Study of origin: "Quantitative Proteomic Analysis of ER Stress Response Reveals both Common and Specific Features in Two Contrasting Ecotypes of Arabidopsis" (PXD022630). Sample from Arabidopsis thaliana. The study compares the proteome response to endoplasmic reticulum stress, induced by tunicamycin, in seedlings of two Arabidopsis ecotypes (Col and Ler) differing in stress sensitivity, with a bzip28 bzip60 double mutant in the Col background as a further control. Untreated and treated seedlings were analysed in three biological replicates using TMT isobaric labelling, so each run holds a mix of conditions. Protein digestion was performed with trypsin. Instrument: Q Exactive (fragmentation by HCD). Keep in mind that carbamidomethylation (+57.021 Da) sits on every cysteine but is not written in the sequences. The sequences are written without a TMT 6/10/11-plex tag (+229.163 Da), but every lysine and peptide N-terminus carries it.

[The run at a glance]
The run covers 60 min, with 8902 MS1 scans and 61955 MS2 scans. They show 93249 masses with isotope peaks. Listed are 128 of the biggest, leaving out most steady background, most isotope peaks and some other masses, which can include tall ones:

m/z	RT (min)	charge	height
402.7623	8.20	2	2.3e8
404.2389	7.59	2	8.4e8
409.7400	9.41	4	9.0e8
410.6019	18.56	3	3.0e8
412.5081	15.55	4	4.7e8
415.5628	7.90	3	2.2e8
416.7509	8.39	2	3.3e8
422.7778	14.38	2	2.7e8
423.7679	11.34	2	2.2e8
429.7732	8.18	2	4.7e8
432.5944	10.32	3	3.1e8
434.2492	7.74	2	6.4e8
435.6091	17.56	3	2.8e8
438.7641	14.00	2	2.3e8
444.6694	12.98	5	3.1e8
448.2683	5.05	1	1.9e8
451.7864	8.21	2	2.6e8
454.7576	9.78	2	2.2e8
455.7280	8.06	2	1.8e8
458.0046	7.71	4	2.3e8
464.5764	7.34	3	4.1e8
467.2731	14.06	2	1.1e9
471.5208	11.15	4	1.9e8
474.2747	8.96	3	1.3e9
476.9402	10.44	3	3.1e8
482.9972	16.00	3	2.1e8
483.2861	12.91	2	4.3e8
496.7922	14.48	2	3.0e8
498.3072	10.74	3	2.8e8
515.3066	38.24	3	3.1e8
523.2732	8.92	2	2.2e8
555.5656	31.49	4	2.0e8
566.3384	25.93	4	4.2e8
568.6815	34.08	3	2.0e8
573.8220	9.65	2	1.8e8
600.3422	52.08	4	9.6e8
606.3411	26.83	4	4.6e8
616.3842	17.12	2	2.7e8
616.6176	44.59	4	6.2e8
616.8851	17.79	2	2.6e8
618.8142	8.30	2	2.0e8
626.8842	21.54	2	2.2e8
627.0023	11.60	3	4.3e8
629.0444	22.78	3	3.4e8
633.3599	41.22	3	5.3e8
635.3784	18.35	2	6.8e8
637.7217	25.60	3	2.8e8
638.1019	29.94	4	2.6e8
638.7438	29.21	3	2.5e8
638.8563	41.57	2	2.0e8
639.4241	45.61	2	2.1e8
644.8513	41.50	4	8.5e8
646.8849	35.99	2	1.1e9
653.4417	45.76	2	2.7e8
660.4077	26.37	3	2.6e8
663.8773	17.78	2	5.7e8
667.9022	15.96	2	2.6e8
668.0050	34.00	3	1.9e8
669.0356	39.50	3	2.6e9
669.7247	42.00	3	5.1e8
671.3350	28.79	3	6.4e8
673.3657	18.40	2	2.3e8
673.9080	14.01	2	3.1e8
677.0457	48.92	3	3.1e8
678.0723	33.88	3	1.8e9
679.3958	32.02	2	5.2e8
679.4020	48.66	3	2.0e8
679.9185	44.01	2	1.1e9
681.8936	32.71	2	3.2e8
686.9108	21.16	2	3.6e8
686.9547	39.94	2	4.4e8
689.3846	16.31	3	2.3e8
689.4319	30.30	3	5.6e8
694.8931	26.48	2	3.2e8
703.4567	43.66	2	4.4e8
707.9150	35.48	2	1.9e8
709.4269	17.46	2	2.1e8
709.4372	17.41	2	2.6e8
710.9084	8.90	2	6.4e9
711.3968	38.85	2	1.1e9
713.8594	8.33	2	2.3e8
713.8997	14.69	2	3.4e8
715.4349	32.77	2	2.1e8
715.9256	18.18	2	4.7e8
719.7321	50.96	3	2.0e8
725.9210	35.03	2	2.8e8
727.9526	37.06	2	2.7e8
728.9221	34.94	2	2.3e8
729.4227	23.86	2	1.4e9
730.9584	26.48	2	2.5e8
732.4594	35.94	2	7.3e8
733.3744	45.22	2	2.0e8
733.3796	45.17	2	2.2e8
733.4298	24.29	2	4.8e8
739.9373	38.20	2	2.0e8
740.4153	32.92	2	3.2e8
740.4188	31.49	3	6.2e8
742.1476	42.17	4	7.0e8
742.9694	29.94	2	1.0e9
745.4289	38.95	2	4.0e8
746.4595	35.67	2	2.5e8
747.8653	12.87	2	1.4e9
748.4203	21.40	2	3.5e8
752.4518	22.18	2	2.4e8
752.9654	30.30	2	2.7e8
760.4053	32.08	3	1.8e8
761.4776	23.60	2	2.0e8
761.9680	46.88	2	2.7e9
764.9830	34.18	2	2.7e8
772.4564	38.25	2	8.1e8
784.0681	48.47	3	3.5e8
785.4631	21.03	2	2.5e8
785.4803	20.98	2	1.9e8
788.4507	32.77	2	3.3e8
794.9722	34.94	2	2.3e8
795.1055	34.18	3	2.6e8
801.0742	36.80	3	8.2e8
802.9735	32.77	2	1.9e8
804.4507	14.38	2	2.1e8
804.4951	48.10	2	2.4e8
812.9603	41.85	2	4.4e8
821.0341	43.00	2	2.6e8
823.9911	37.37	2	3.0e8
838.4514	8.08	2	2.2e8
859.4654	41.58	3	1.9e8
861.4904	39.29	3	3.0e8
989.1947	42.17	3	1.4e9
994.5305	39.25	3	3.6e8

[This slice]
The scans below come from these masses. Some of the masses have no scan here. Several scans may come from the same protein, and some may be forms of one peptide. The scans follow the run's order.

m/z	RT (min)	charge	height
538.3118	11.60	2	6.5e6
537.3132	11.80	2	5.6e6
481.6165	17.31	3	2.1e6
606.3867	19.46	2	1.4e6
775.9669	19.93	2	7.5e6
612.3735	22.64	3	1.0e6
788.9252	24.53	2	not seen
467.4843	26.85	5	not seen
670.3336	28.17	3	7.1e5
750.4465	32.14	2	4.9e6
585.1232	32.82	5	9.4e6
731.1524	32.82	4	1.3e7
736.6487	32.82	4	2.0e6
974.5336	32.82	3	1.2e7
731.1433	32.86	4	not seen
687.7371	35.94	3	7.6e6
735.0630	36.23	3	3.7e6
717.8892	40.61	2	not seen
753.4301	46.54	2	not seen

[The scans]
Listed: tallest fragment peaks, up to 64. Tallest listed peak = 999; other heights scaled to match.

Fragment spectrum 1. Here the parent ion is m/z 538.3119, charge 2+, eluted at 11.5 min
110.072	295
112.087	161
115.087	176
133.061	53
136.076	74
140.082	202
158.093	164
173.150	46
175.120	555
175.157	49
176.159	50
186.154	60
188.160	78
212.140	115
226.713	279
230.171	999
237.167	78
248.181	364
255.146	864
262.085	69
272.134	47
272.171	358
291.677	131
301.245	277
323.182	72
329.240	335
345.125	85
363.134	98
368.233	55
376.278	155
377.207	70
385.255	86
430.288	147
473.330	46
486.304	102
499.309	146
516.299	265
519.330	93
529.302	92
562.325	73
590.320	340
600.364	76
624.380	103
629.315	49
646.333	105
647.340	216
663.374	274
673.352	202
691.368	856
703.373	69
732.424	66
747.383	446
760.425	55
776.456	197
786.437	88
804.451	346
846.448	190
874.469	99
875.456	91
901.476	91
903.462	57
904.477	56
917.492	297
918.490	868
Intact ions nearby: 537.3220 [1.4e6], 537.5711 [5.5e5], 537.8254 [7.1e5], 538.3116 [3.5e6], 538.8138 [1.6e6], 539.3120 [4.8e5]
Ion assignments: 112.087 is imm R-NH3; 158.093 is y1-NH3; 175.120 is y1; 230.171 is intact tag; 255.146 is y2-NH3; 262.085 is int TC; 272.171 is y2; 301.245 is a1; 329.240 is b1; 345.125 is int TCT-H2O; 363.134 is int TCT; 368.233 is y3-NH3; 385.255 is y3; 430.288 is b2; 486.304 is y4; 529.302 is p-H2O²⁺; 562.325 is a3; 590.320 is b3; 629.315 is y5-NH3; 646.333 is y5; 663.374 is a4; 673.352 is b4-H2O; 691.368 is b4; 747.383 is y6; 776.456 is a5; 786.437 is b5-H2O; 804.451 is b5
Peptide matches: {"VTCTLPR": "very likely, 90%"}

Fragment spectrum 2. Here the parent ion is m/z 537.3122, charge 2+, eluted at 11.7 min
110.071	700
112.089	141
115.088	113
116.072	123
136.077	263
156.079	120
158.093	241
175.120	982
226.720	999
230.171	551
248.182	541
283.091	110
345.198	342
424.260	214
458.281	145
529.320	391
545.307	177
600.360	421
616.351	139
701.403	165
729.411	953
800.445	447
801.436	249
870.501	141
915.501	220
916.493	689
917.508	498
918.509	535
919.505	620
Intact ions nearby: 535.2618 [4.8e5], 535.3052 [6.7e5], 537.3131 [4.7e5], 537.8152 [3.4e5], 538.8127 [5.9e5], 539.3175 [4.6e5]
Ion assignments: 112.089 is imm R-NH3; 158.093 is y1-NH3; 175.120 is y1; 230.171 is intact tag; 345.198 is b1; 458.281 is b2; 529.320 is b3; 545.307 is y5; 600.360 is b4; 616.351 is y6; 701.403 is a5; 729.411 is b5; 800.445 is b6; 801.436 is b6+i
Peptide matches: {"DLAAEAVR": "very likely, 90%"}

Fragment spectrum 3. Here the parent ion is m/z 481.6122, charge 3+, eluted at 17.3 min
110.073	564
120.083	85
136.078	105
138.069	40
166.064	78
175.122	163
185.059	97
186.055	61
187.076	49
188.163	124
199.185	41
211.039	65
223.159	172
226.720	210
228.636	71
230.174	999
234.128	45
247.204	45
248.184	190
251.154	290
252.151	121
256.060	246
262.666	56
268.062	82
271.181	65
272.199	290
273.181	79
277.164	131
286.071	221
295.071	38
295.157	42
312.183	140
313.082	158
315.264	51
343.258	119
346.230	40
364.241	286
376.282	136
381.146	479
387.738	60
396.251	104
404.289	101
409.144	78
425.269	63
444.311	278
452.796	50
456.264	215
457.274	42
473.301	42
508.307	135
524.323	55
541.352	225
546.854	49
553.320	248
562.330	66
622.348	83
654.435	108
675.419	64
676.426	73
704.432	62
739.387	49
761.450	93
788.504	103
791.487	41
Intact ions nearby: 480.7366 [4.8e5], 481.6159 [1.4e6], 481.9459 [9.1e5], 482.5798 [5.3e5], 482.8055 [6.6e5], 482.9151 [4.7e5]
Ion assignments: 136.078 is imm Y; 175.122 is y1; 228.636 is y4²⁺; 230.174 is intact tag; 277.164 is y5²⁺; 315.264 is a1; 343.258 is b1; 444.311 is b2; 456.264 is y4; 457.274 is y4+i; 553.320 is y5; 676.426 is a4; 704.432 is b4; 739.387 is y7; 761.450 is b5
Peptide matches: {"LTPYGEPPSPR": "near certain, 99%"}

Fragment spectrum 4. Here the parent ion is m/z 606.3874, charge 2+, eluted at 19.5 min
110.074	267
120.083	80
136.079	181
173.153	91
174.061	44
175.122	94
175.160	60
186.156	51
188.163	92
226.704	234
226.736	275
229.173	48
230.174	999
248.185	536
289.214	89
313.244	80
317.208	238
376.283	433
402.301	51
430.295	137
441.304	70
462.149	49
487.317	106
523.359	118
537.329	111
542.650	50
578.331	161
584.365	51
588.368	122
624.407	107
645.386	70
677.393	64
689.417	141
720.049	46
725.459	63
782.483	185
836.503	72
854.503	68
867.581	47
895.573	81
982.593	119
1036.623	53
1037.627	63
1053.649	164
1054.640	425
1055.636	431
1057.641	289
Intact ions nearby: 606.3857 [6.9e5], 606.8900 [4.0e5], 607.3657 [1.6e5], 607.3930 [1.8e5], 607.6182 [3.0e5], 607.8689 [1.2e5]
Ion assignments: 120.083 is imm F; 230.174 is intact tag; 289.214 is a1; 317.208 is b1; 376.283 is y1; 402.301 is a2; 430.295 is b2; 487.317 is b3; 523.359 is y2; 588.368 is b4; 624.407 is y3; 689.417 is b5; 725.459 is y4; 782.483 is y5; 836.503 is b6; 895.573 is y6
Peptide matches: {"SLGTTFK": "near certain, 98%"}

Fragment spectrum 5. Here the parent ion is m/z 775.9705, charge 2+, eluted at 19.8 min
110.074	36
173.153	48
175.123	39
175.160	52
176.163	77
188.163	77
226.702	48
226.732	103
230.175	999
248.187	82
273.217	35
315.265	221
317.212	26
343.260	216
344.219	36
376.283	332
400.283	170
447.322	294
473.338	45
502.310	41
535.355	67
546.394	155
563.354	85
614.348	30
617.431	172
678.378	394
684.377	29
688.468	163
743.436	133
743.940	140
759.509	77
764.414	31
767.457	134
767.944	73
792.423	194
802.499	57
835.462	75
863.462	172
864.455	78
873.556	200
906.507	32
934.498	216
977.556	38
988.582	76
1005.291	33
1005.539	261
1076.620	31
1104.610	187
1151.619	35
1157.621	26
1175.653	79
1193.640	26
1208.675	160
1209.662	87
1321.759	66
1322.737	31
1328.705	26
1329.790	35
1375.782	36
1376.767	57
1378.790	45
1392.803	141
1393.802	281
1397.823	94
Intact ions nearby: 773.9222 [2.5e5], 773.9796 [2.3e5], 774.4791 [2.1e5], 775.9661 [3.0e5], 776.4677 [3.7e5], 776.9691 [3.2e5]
Ion assignments: 230.175 is intact tag; 315.265 is a1; 343.260 is b1; 376.283 is y1; 400.283 is b2; 447.322 is y2; 535.355 is a3; 546.394 is y3; 563.354 is b3; 617.431 is y4; 678.378 is b4; 688.468 is y5; 759.509 is y6; 767.457 is p-NH3²⁺; 792.423 is b5; 835.462 is a6; 863.462 is b6; 864.455 is b6+i; 873.556 is y7; 906.507 is a7; 934.498 is b7; 977.556 is a8; 988.582 is y8; 1005.539 is b8; 1076.620 is a9; 1104.610 is b9; 1175.653 is b10; 1208.675 is y10; 1209.662 is y10+i
Peptide matches: {"IGYDNAAAVAK": "near certain, 99%"}

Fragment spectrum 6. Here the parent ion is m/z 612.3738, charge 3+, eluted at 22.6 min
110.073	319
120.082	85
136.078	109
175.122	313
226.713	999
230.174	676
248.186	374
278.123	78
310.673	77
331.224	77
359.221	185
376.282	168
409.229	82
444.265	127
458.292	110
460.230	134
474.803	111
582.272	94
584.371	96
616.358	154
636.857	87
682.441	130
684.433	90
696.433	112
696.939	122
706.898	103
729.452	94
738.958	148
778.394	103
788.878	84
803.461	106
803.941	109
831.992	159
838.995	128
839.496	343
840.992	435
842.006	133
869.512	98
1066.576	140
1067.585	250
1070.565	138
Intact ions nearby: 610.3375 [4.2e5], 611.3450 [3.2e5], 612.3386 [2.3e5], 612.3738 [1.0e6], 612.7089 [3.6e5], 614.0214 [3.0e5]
Ion assignments: 120.082 is imm F; 175.122 is y1; 230.174 is intact tag; 331.224 is a1; 359.221 is b1; 444.265 is y4; 458.292 is b2; 474.803 is y6²⁺; 616.358 is b4; 696.433 is b9²⁺; 696.939 is b9²⁺+i; 729.452 is b5; 738.958 is y12²⁺; 869.512 is b7-H2O
Peptide matches: {"EVTGIASFKPATR": "near certain, 99%"}

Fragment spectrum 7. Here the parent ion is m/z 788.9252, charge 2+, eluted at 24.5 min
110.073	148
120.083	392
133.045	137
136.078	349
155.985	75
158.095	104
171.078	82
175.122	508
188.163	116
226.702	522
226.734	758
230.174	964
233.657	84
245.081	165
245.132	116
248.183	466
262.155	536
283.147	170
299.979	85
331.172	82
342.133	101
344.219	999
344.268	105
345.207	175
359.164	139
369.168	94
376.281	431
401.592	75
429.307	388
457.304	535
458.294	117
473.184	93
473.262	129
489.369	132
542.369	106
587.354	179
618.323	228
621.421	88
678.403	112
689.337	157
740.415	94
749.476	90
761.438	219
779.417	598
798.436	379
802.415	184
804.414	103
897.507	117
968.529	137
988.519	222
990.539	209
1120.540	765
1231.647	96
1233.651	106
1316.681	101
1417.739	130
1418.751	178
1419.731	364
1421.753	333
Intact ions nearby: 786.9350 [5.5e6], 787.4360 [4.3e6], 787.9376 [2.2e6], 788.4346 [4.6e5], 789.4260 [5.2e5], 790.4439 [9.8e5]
Ion assignments: 120.083 is imm F; 158.095 is y1-NH3; 175.122 is y1; 230.174 is intact tag; 245.132 is y2-NH3; 262.155 is y2; 342.133 is int PED; 344.219 is b1; 429.307 is a2; 457.304 is b2; 779.417 is y7; 798.436 is b5; 897.507 is b6; 968.529 is b7; 1120.540 is y10; 1233.651 is y11
Peptide matches: {"NIPEDVAFAESR": "near certain, 99%"}

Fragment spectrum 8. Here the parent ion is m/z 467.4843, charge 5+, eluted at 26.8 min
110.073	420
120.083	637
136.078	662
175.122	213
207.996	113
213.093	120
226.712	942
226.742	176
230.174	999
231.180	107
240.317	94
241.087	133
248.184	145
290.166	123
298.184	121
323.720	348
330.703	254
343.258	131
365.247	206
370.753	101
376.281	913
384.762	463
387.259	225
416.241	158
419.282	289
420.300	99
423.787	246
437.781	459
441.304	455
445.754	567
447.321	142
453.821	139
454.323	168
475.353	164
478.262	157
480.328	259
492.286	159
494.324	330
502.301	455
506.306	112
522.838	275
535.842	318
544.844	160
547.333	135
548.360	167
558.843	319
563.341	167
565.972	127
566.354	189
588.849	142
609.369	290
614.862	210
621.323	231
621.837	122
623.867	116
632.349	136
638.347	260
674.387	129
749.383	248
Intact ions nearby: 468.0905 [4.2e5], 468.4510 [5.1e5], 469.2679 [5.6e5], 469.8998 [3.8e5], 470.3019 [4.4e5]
Ion assignments: 230.174 is intact tag; 231.180 is intact tag+i; 323.720 is y3²⁺; 376.281 is y1; 387.259 is b3²⁺; 437.781 is b4²⁺; 445.754 is y5²⁺; 494.324 is b5²⁺; 502.301 is y6²⁺; 535.842 is b6-H2O²⁺; 544.844 is b6²⁺; 558.843 is y7²⁺; 609.369 is b7²⁺; 614.862 is y8-NH3²⁺
Peptide matches: {"GKETLTELIEDNRK": "very likely, 90%"}

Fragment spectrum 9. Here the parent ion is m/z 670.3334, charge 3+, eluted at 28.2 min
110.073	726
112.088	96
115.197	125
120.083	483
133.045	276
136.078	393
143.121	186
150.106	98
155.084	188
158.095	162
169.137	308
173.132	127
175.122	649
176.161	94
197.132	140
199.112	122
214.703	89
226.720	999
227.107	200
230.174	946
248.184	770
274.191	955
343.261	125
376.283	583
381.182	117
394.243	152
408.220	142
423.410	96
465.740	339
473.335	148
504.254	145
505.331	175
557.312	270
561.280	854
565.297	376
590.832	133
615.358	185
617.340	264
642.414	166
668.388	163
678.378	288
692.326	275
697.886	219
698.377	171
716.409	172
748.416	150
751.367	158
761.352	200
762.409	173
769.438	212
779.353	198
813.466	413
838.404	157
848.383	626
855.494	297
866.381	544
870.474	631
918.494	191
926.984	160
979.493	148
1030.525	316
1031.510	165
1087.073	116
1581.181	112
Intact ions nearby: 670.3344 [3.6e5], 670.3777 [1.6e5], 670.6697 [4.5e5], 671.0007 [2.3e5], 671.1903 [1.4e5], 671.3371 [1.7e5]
Ion assignments: 112.088 is imm R-NH3; 133.045 is imm C(cam); 158.095 is y1-NH3; 175.122 is y1; 230.174 is intact tag; 274.191 is y2; 504.254 is y4; 561.280 is b3; 617.340 is y5; 692.326 is b4; 698.377 is y6-H2O; 716.409 is y6; 751.367 is a5; 761.352 is b5-H2O; 779.353 is b5; 813.466 is y7; 838.404 is a6; 848.383 is b6-H2O; 866.381 is b6; 870.474 is y8; 979.493 is b7; 1030.525 is y9
Peptide matches: {"TDDMSSLCGPVIDDVR": "near certain, 99%"}

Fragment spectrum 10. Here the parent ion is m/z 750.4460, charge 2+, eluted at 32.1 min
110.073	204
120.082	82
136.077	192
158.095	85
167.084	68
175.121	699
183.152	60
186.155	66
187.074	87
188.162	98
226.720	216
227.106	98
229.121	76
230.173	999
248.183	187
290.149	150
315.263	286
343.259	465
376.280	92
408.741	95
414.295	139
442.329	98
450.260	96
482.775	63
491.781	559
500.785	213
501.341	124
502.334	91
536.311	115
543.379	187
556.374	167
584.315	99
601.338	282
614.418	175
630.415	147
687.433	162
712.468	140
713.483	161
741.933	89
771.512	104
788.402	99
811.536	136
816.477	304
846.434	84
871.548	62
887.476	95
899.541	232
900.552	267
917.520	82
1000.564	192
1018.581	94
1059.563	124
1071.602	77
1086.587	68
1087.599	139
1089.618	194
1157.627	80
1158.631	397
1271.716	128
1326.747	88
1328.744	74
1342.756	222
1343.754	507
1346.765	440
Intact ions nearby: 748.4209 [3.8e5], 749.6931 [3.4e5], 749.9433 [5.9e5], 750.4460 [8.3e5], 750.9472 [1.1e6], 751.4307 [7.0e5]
Ion assignments: 158.095 is y1-NH3; 175.121 is y1; 230.173 is intact tag; 315.263 is a1; 343.259 is b1; 414.295 is b2; 584.315 is y5-NH3; 601.338 is y5; 614.418 is b4; 713.483 is b5; 741.933 is p-NH3²⁺; 871.548 is a7; 899.541 is b7; 1086.587 is y10; 1157.627 is y11
Peptide matches: {"LASLVGEPLSER": "near certain, 99%"}

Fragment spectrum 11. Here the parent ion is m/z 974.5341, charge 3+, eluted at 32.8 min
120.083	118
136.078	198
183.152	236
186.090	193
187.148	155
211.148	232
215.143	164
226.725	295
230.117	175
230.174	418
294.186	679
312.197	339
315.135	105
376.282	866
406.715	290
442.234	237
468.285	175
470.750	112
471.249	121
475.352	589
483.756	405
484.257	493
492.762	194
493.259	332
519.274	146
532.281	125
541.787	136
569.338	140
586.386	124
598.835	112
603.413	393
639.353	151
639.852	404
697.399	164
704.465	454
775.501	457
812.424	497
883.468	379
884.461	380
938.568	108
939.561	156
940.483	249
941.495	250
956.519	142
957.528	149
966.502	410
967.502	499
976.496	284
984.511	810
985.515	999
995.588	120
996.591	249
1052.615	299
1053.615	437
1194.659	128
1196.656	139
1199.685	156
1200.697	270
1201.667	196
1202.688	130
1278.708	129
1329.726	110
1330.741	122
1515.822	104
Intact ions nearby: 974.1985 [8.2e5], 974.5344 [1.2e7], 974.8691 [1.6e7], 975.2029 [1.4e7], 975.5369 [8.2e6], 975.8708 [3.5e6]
Ion assignments: 120.083 is imm F; 136.078 is imm Y; 183.152 is int PL-CO; 186.090 is int GQ; 187.148 is int LT-CO; 211.148 is int PL; 215.143 is int LT; 230.117 is int TQ; 230.174 is intact tag; 294.186 is int TPL-H2O; 312.197 is int TPL; 315.135 is int QDA; 376.282 is y1; 406.715 is b5²⁺; 442.234 is b6²⁺; 468.285 is b2; 475.352 is y2; 483.756 is b7-H2O²⁺; 484.257 is b7-H2O²⁺+i; 492.762 is b7²⁺; 532.281 is b8-H2O²⁺; 569.338 is b3; 586.386 is y3-NH3; 603.413 is y3; 639.353 is b10-H2O²⁺; 697.399 is b4; 704.465 is y4; 775.501 is y5; 812.424 is b5; 883.468 is b6; 884.461 is b6+i; 938.568 is y6; 956.519 is a7; 957.528 is a7+i; 966.502 is b7-H2O; 967.502 is b7-H2O+i; 984.511 is b7; 985.515 is b7+i; 995.588 is y7; 1052.615 is y8; 1194.659 is b9; 1199.685 is y9
Peptide matches: {"THTQDATPLTLGQEFGGYATQVK": "near certain, 99%"}

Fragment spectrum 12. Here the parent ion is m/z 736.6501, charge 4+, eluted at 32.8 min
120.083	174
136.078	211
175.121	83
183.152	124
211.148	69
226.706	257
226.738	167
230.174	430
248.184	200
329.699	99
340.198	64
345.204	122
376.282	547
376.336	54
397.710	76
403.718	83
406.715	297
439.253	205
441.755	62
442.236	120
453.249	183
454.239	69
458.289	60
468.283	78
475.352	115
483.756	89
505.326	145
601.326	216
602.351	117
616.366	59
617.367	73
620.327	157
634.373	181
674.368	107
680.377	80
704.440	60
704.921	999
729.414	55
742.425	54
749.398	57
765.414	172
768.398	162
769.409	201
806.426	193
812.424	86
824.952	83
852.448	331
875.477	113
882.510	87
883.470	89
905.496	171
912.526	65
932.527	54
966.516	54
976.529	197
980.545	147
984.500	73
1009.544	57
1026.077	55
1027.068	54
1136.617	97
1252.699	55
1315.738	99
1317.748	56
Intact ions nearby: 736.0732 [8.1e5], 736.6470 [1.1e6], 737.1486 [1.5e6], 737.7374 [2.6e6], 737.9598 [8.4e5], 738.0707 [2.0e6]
Ion assignments: 120.083 is imm F; 136.078 is imm Y; 230.174 is intact tag; 340.198 is b4-H2O²⁺; 376.282 is y1; 397.710 is b5-H2O²⁺; 406.715 is b5²⁺; 442.236 is b6²⁺; 468.283 is b2; 475.352 is y2; 483.756 is b7-H2O²⁺; 680.377 is b4-NH3; 768.398 is y12²⁺; 812.424 is b5; 824.952 is y13²⁺; 875.477 is y14²⁺; 883.470 is b6; 966.516 is b7-H2O; 980.545 is y16²⁺; 984.500 is b7
Peptide matches: {"THTQDATPLTLGQEFGGYATQVK plus a sodium ion in place of a proton (+21.982 Da), site not determined": "toss-up, 40%"}

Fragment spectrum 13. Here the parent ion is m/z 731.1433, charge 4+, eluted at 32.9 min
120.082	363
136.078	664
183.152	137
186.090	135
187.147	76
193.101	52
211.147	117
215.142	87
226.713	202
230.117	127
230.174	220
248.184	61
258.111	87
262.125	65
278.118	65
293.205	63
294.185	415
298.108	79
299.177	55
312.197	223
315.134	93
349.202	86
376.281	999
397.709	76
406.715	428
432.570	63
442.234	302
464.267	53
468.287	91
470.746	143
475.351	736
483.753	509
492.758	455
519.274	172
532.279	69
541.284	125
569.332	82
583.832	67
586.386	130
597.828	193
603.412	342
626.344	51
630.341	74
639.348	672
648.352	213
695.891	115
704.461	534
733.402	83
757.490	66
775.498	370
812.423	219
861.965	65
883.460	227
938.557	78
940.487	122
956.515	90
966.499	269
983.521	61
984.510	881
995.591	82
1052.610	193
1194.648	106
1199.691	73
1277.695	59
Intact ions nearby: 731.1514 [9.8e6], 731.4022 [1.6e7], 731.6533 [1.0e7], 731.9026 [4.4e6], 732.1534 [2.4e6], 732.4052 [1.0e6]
Same neutral mass as scan 11, at another charge and at about the same time. Shared peaks include that scan's y1, y2, y3, y4, y5, y6, y7 and y8.
Ion assignments: 120.082 is imm F; 136.078 is imm Y; 183.152 is int PL-CO; 186.090 is int GQ; 187.147 is int LT-CO; 211.147 is int PL; 215.142 is int LT; 230.117 is int TQ; 230.174 is intact tag; 258.111 is int QE; 262.125 is int FGG; 278.118 is int GGY; 294.185 is int TPL-H2O; 299.177 is int LGQ; 312.197 is int TPL; 315.134 is int QDA; 349.202 is b4²⁺; 376.281 is y1; 397.709 is b5-H2O²⁺; 406.715 is b5²⁺; 442.234 is b6²⁺; 468.287 is b2; 475.351 is y2; 483.753 is b7-H2O²⁺; 492.758 is b7²⁺; 532.279 is b8-H2O²⁺; 541.284 is b8²⁺; 569.332 is b3; 586.386 is y3-NH3; 597.828 is b9²⁺; 603.412 is y3; 639.348 is b10-H2O²⁺; 648.352 is b10²⁺; 695.891 is b11-H2O²⁺; 704.461 is y4; 733.402 is b12²⁺; 757.490 is y5-H2O; 775.498 is y5; 812.423 is b5; 861.965 is b14²⁺; 883.460 is b6; 938.557 is y6; 956.515 is a7; 966.499 is b7-H2O; 983.521 is b17-H2O²⁺; 984.510 is b7; 995.591 is y7; 1052.610 is y8; 1194.648 is b9; 1277.695 is b10-H2O
Peptide matches: {"THTQDATPLTLGQEFGGYATQVK": "very likely, 90%"}

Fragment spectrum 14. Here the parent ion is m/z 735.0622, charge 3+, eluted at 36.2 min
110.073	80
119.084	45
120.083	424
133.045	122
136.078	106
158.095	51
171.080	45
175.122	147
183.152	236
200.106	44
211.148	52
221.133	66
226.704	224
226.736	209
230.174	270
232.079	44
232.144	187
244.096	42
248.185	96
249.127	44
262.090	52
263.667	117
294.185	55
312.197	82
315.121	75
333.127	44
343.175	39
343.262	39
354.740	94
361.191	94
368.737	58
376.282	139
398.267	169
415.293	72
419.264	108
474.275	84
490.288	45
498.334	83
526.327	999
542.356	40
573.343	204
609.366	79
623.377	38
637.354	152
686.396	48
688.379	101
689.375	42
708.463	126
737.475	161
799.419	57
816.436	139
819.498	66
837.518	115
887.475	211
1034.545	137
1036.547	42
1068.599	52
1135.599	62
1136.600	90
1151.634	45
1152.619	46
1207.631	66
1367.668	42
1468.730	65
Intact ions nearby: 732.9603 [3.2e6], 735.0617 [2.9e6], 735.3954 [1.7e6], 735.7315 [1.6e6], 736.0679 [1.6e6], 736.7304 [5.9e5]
Ion assignments: 120.083 is imm F; 133.045 is imm C(cam); 158.095 is y1-NH3; 175.122 is y1; 183.152 is int PI-CO; 200.106 is int AQ; 211.148 is int PI; 221.133 is int TF-CO; 230.174 is intact tag; 232.079 is int CA; 232.144 is y2; 244.096 is int QD; 249.127 is int TF; 262.090 is int TC; 294.185 is int PIT-H2O; 312.197 is int PIT; 315.121 is int TCA-H2O; 333.127 is int TCA; 343.175 is y3-H2O; 361.191 is y3; 398.267 is b2; 474.275 is y4; 498.334 is a3; 526.327 is b3; 573.343 is y5; 623.377 is b4; 688.379 is y6; 689.375 is y6+i; 799.419 is y7-NH3; 816.436 is y7; 819.498 is b6-H2O; 837.518 is b6; 887.475 is y8; 1034.545 is y9; 1068.599 is b8; 1135.599 is y10; 1151.634 is b9-H2O; 1152.619 is b9-NH3
Peptide matches: {"PAQPITCATFAQDVLEGR": "near certain, 99%"}

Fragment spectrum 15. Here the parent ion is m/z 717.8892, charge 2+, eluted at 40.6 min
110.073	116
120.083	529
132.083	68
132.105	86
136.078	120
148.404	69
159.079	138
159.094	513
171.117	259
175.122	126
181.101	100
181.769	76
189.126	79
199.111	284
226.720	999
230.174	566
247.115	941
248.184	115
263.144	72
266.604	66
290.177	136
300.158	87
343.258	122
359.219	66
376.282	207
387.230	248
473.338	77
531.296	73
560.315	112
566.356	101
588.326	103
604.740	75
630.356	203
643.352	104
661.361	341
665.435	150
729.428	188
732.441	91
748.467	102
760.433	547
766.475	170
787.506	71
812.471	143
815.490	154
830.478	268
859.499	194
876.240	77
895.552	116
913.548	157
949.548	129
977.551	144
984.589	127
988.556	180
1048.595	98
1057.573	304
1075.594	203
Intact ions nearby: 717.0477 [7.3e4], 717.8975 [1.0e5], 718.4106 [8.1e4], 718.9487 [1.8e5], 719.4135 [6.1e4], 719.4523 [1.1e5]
Ion assignments: 230.174 is intact tag; 247.115 is y2; 343.258 is b1; 560.315 is b3; 643.352 is b4-H2O; 661.361 is b4; 732.441 is a5; 760.433 is b5; 859.499 is b6; 988.556 is b7; 1057.573 is b8-H2O; 1075.594 is b8
Peptide matches: {"ICGTVVESLPM": "near certain, 99%"}

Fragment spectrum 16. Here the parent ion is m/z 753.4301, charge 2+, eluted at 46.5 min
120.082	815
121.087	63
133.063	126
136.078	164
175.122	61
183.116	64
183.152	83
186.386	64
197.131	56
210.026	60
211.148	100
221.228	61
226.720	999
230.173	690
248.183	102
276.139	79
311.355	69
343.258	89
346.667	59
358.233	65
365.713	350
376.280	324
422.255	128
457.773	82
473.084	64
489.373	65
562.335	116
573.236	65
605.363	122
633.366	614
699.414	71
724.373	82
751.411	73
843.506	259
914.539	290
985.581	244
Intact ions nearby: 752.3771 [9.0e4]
Ion assignments: 120.082 is imm F; 121.087 is imm F+i; 133.063 is y1; 230.173 is intact tag; 276.139 is int FGA; 358.233 is b1; 605.363 is a4; 633.366 is b4; 843.506 is b6; 914.539 is b7; 985.581 is b8
Peptide matches: {"QFGAPLAAFQLN": "near certain, 99%"}

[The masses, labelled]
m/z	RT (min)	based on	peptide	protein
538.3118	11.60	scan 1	VTCTLPR	FUM1
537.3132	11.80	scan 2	DLAAEAVR	UGT75D1
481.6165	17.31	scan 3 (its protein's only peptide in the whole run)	LTPYGEPPSPR	BSL3 (rests on one peptide)
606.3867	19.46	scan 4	SLGTTFK	ATP4
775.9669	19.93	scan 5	IGYDNAAAVAK	FUM1 (or a close relative)
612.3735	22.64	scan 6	EVTGIASFKPATR	ACX4
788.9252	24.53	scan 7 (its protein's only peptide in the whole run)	NIPEDVAFAESR	URE (rests on one peptide)
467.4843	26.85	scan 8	GKETLTELIEDNRK	UGT75D1
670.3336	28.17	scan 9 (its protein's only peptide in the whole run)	TDDMSSLCGPVIDDVR	hypothetical protein (A0A7G2DWJ3) (rests on one peptide)
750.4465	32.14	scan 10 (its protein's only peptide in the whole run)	LASLVGEPLSER	MOCS3 (rests on one peptide)
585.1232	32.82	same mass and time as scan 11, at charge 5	THTQDATPLTLGQEFGGYATQVK	FUM1
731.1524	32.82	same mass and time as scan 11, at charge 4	THTQDATPLTLGQEFGGYATQVK	FUM1
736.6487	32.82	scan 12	THTQDATPLTLGQEFGGYATQVK with a sodium ion in place of a proton (+21.982 Da); the site is not settled (only a guess)	FUM1, if the peptide is right
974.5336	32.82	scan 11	THTQDATPLTLGQEFGGYATQVK	FUM1
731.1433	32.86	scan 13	THTQDATPLTLGQEFGGYATQVK	FUM1
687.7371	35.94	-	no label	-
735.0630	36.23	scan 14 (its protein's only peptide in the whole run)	PAQPITCATFAQDVLEGR	PP2A regulatory subunit TAP46 (A0A178UDQ6) (rests on one peptide)
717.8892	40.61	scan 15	ICGTVVESLPM	ATP4
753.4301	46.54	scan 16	QFGAPLAAFQLN	ACX4

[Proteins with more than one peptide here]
- Scans 1, 5, 11 and 13: 3 peptides of Fumarate hydratase 1, mitochondrial (FUM1, P93033). These scans cover residues 215-237, 243-249 and 444-454 of its 492 residues. 1 of the peptides could also come from a close relative. Scan 12 may belong here too.
- Scans 2 and 8: 2 peptides of UDP-glycosyltransferase 75D1 (UGT75D1, O23406). These scans cover residues 105-118 and 450-457 of its 474 residues.
- Scans 4 and 15: 2 peptides of ATP synthase protein MI25 (ATP4, Q04613). These scans cover residues 52-58 and 99-109 of its 192 residues.
- Scans 6 and 16: 2 peptides of Acyl-coenzyme A oxidase 4, peroxisomal (ACX4, Q96329). These scans cover residues 315-326 and 421-433 of its 436 residues.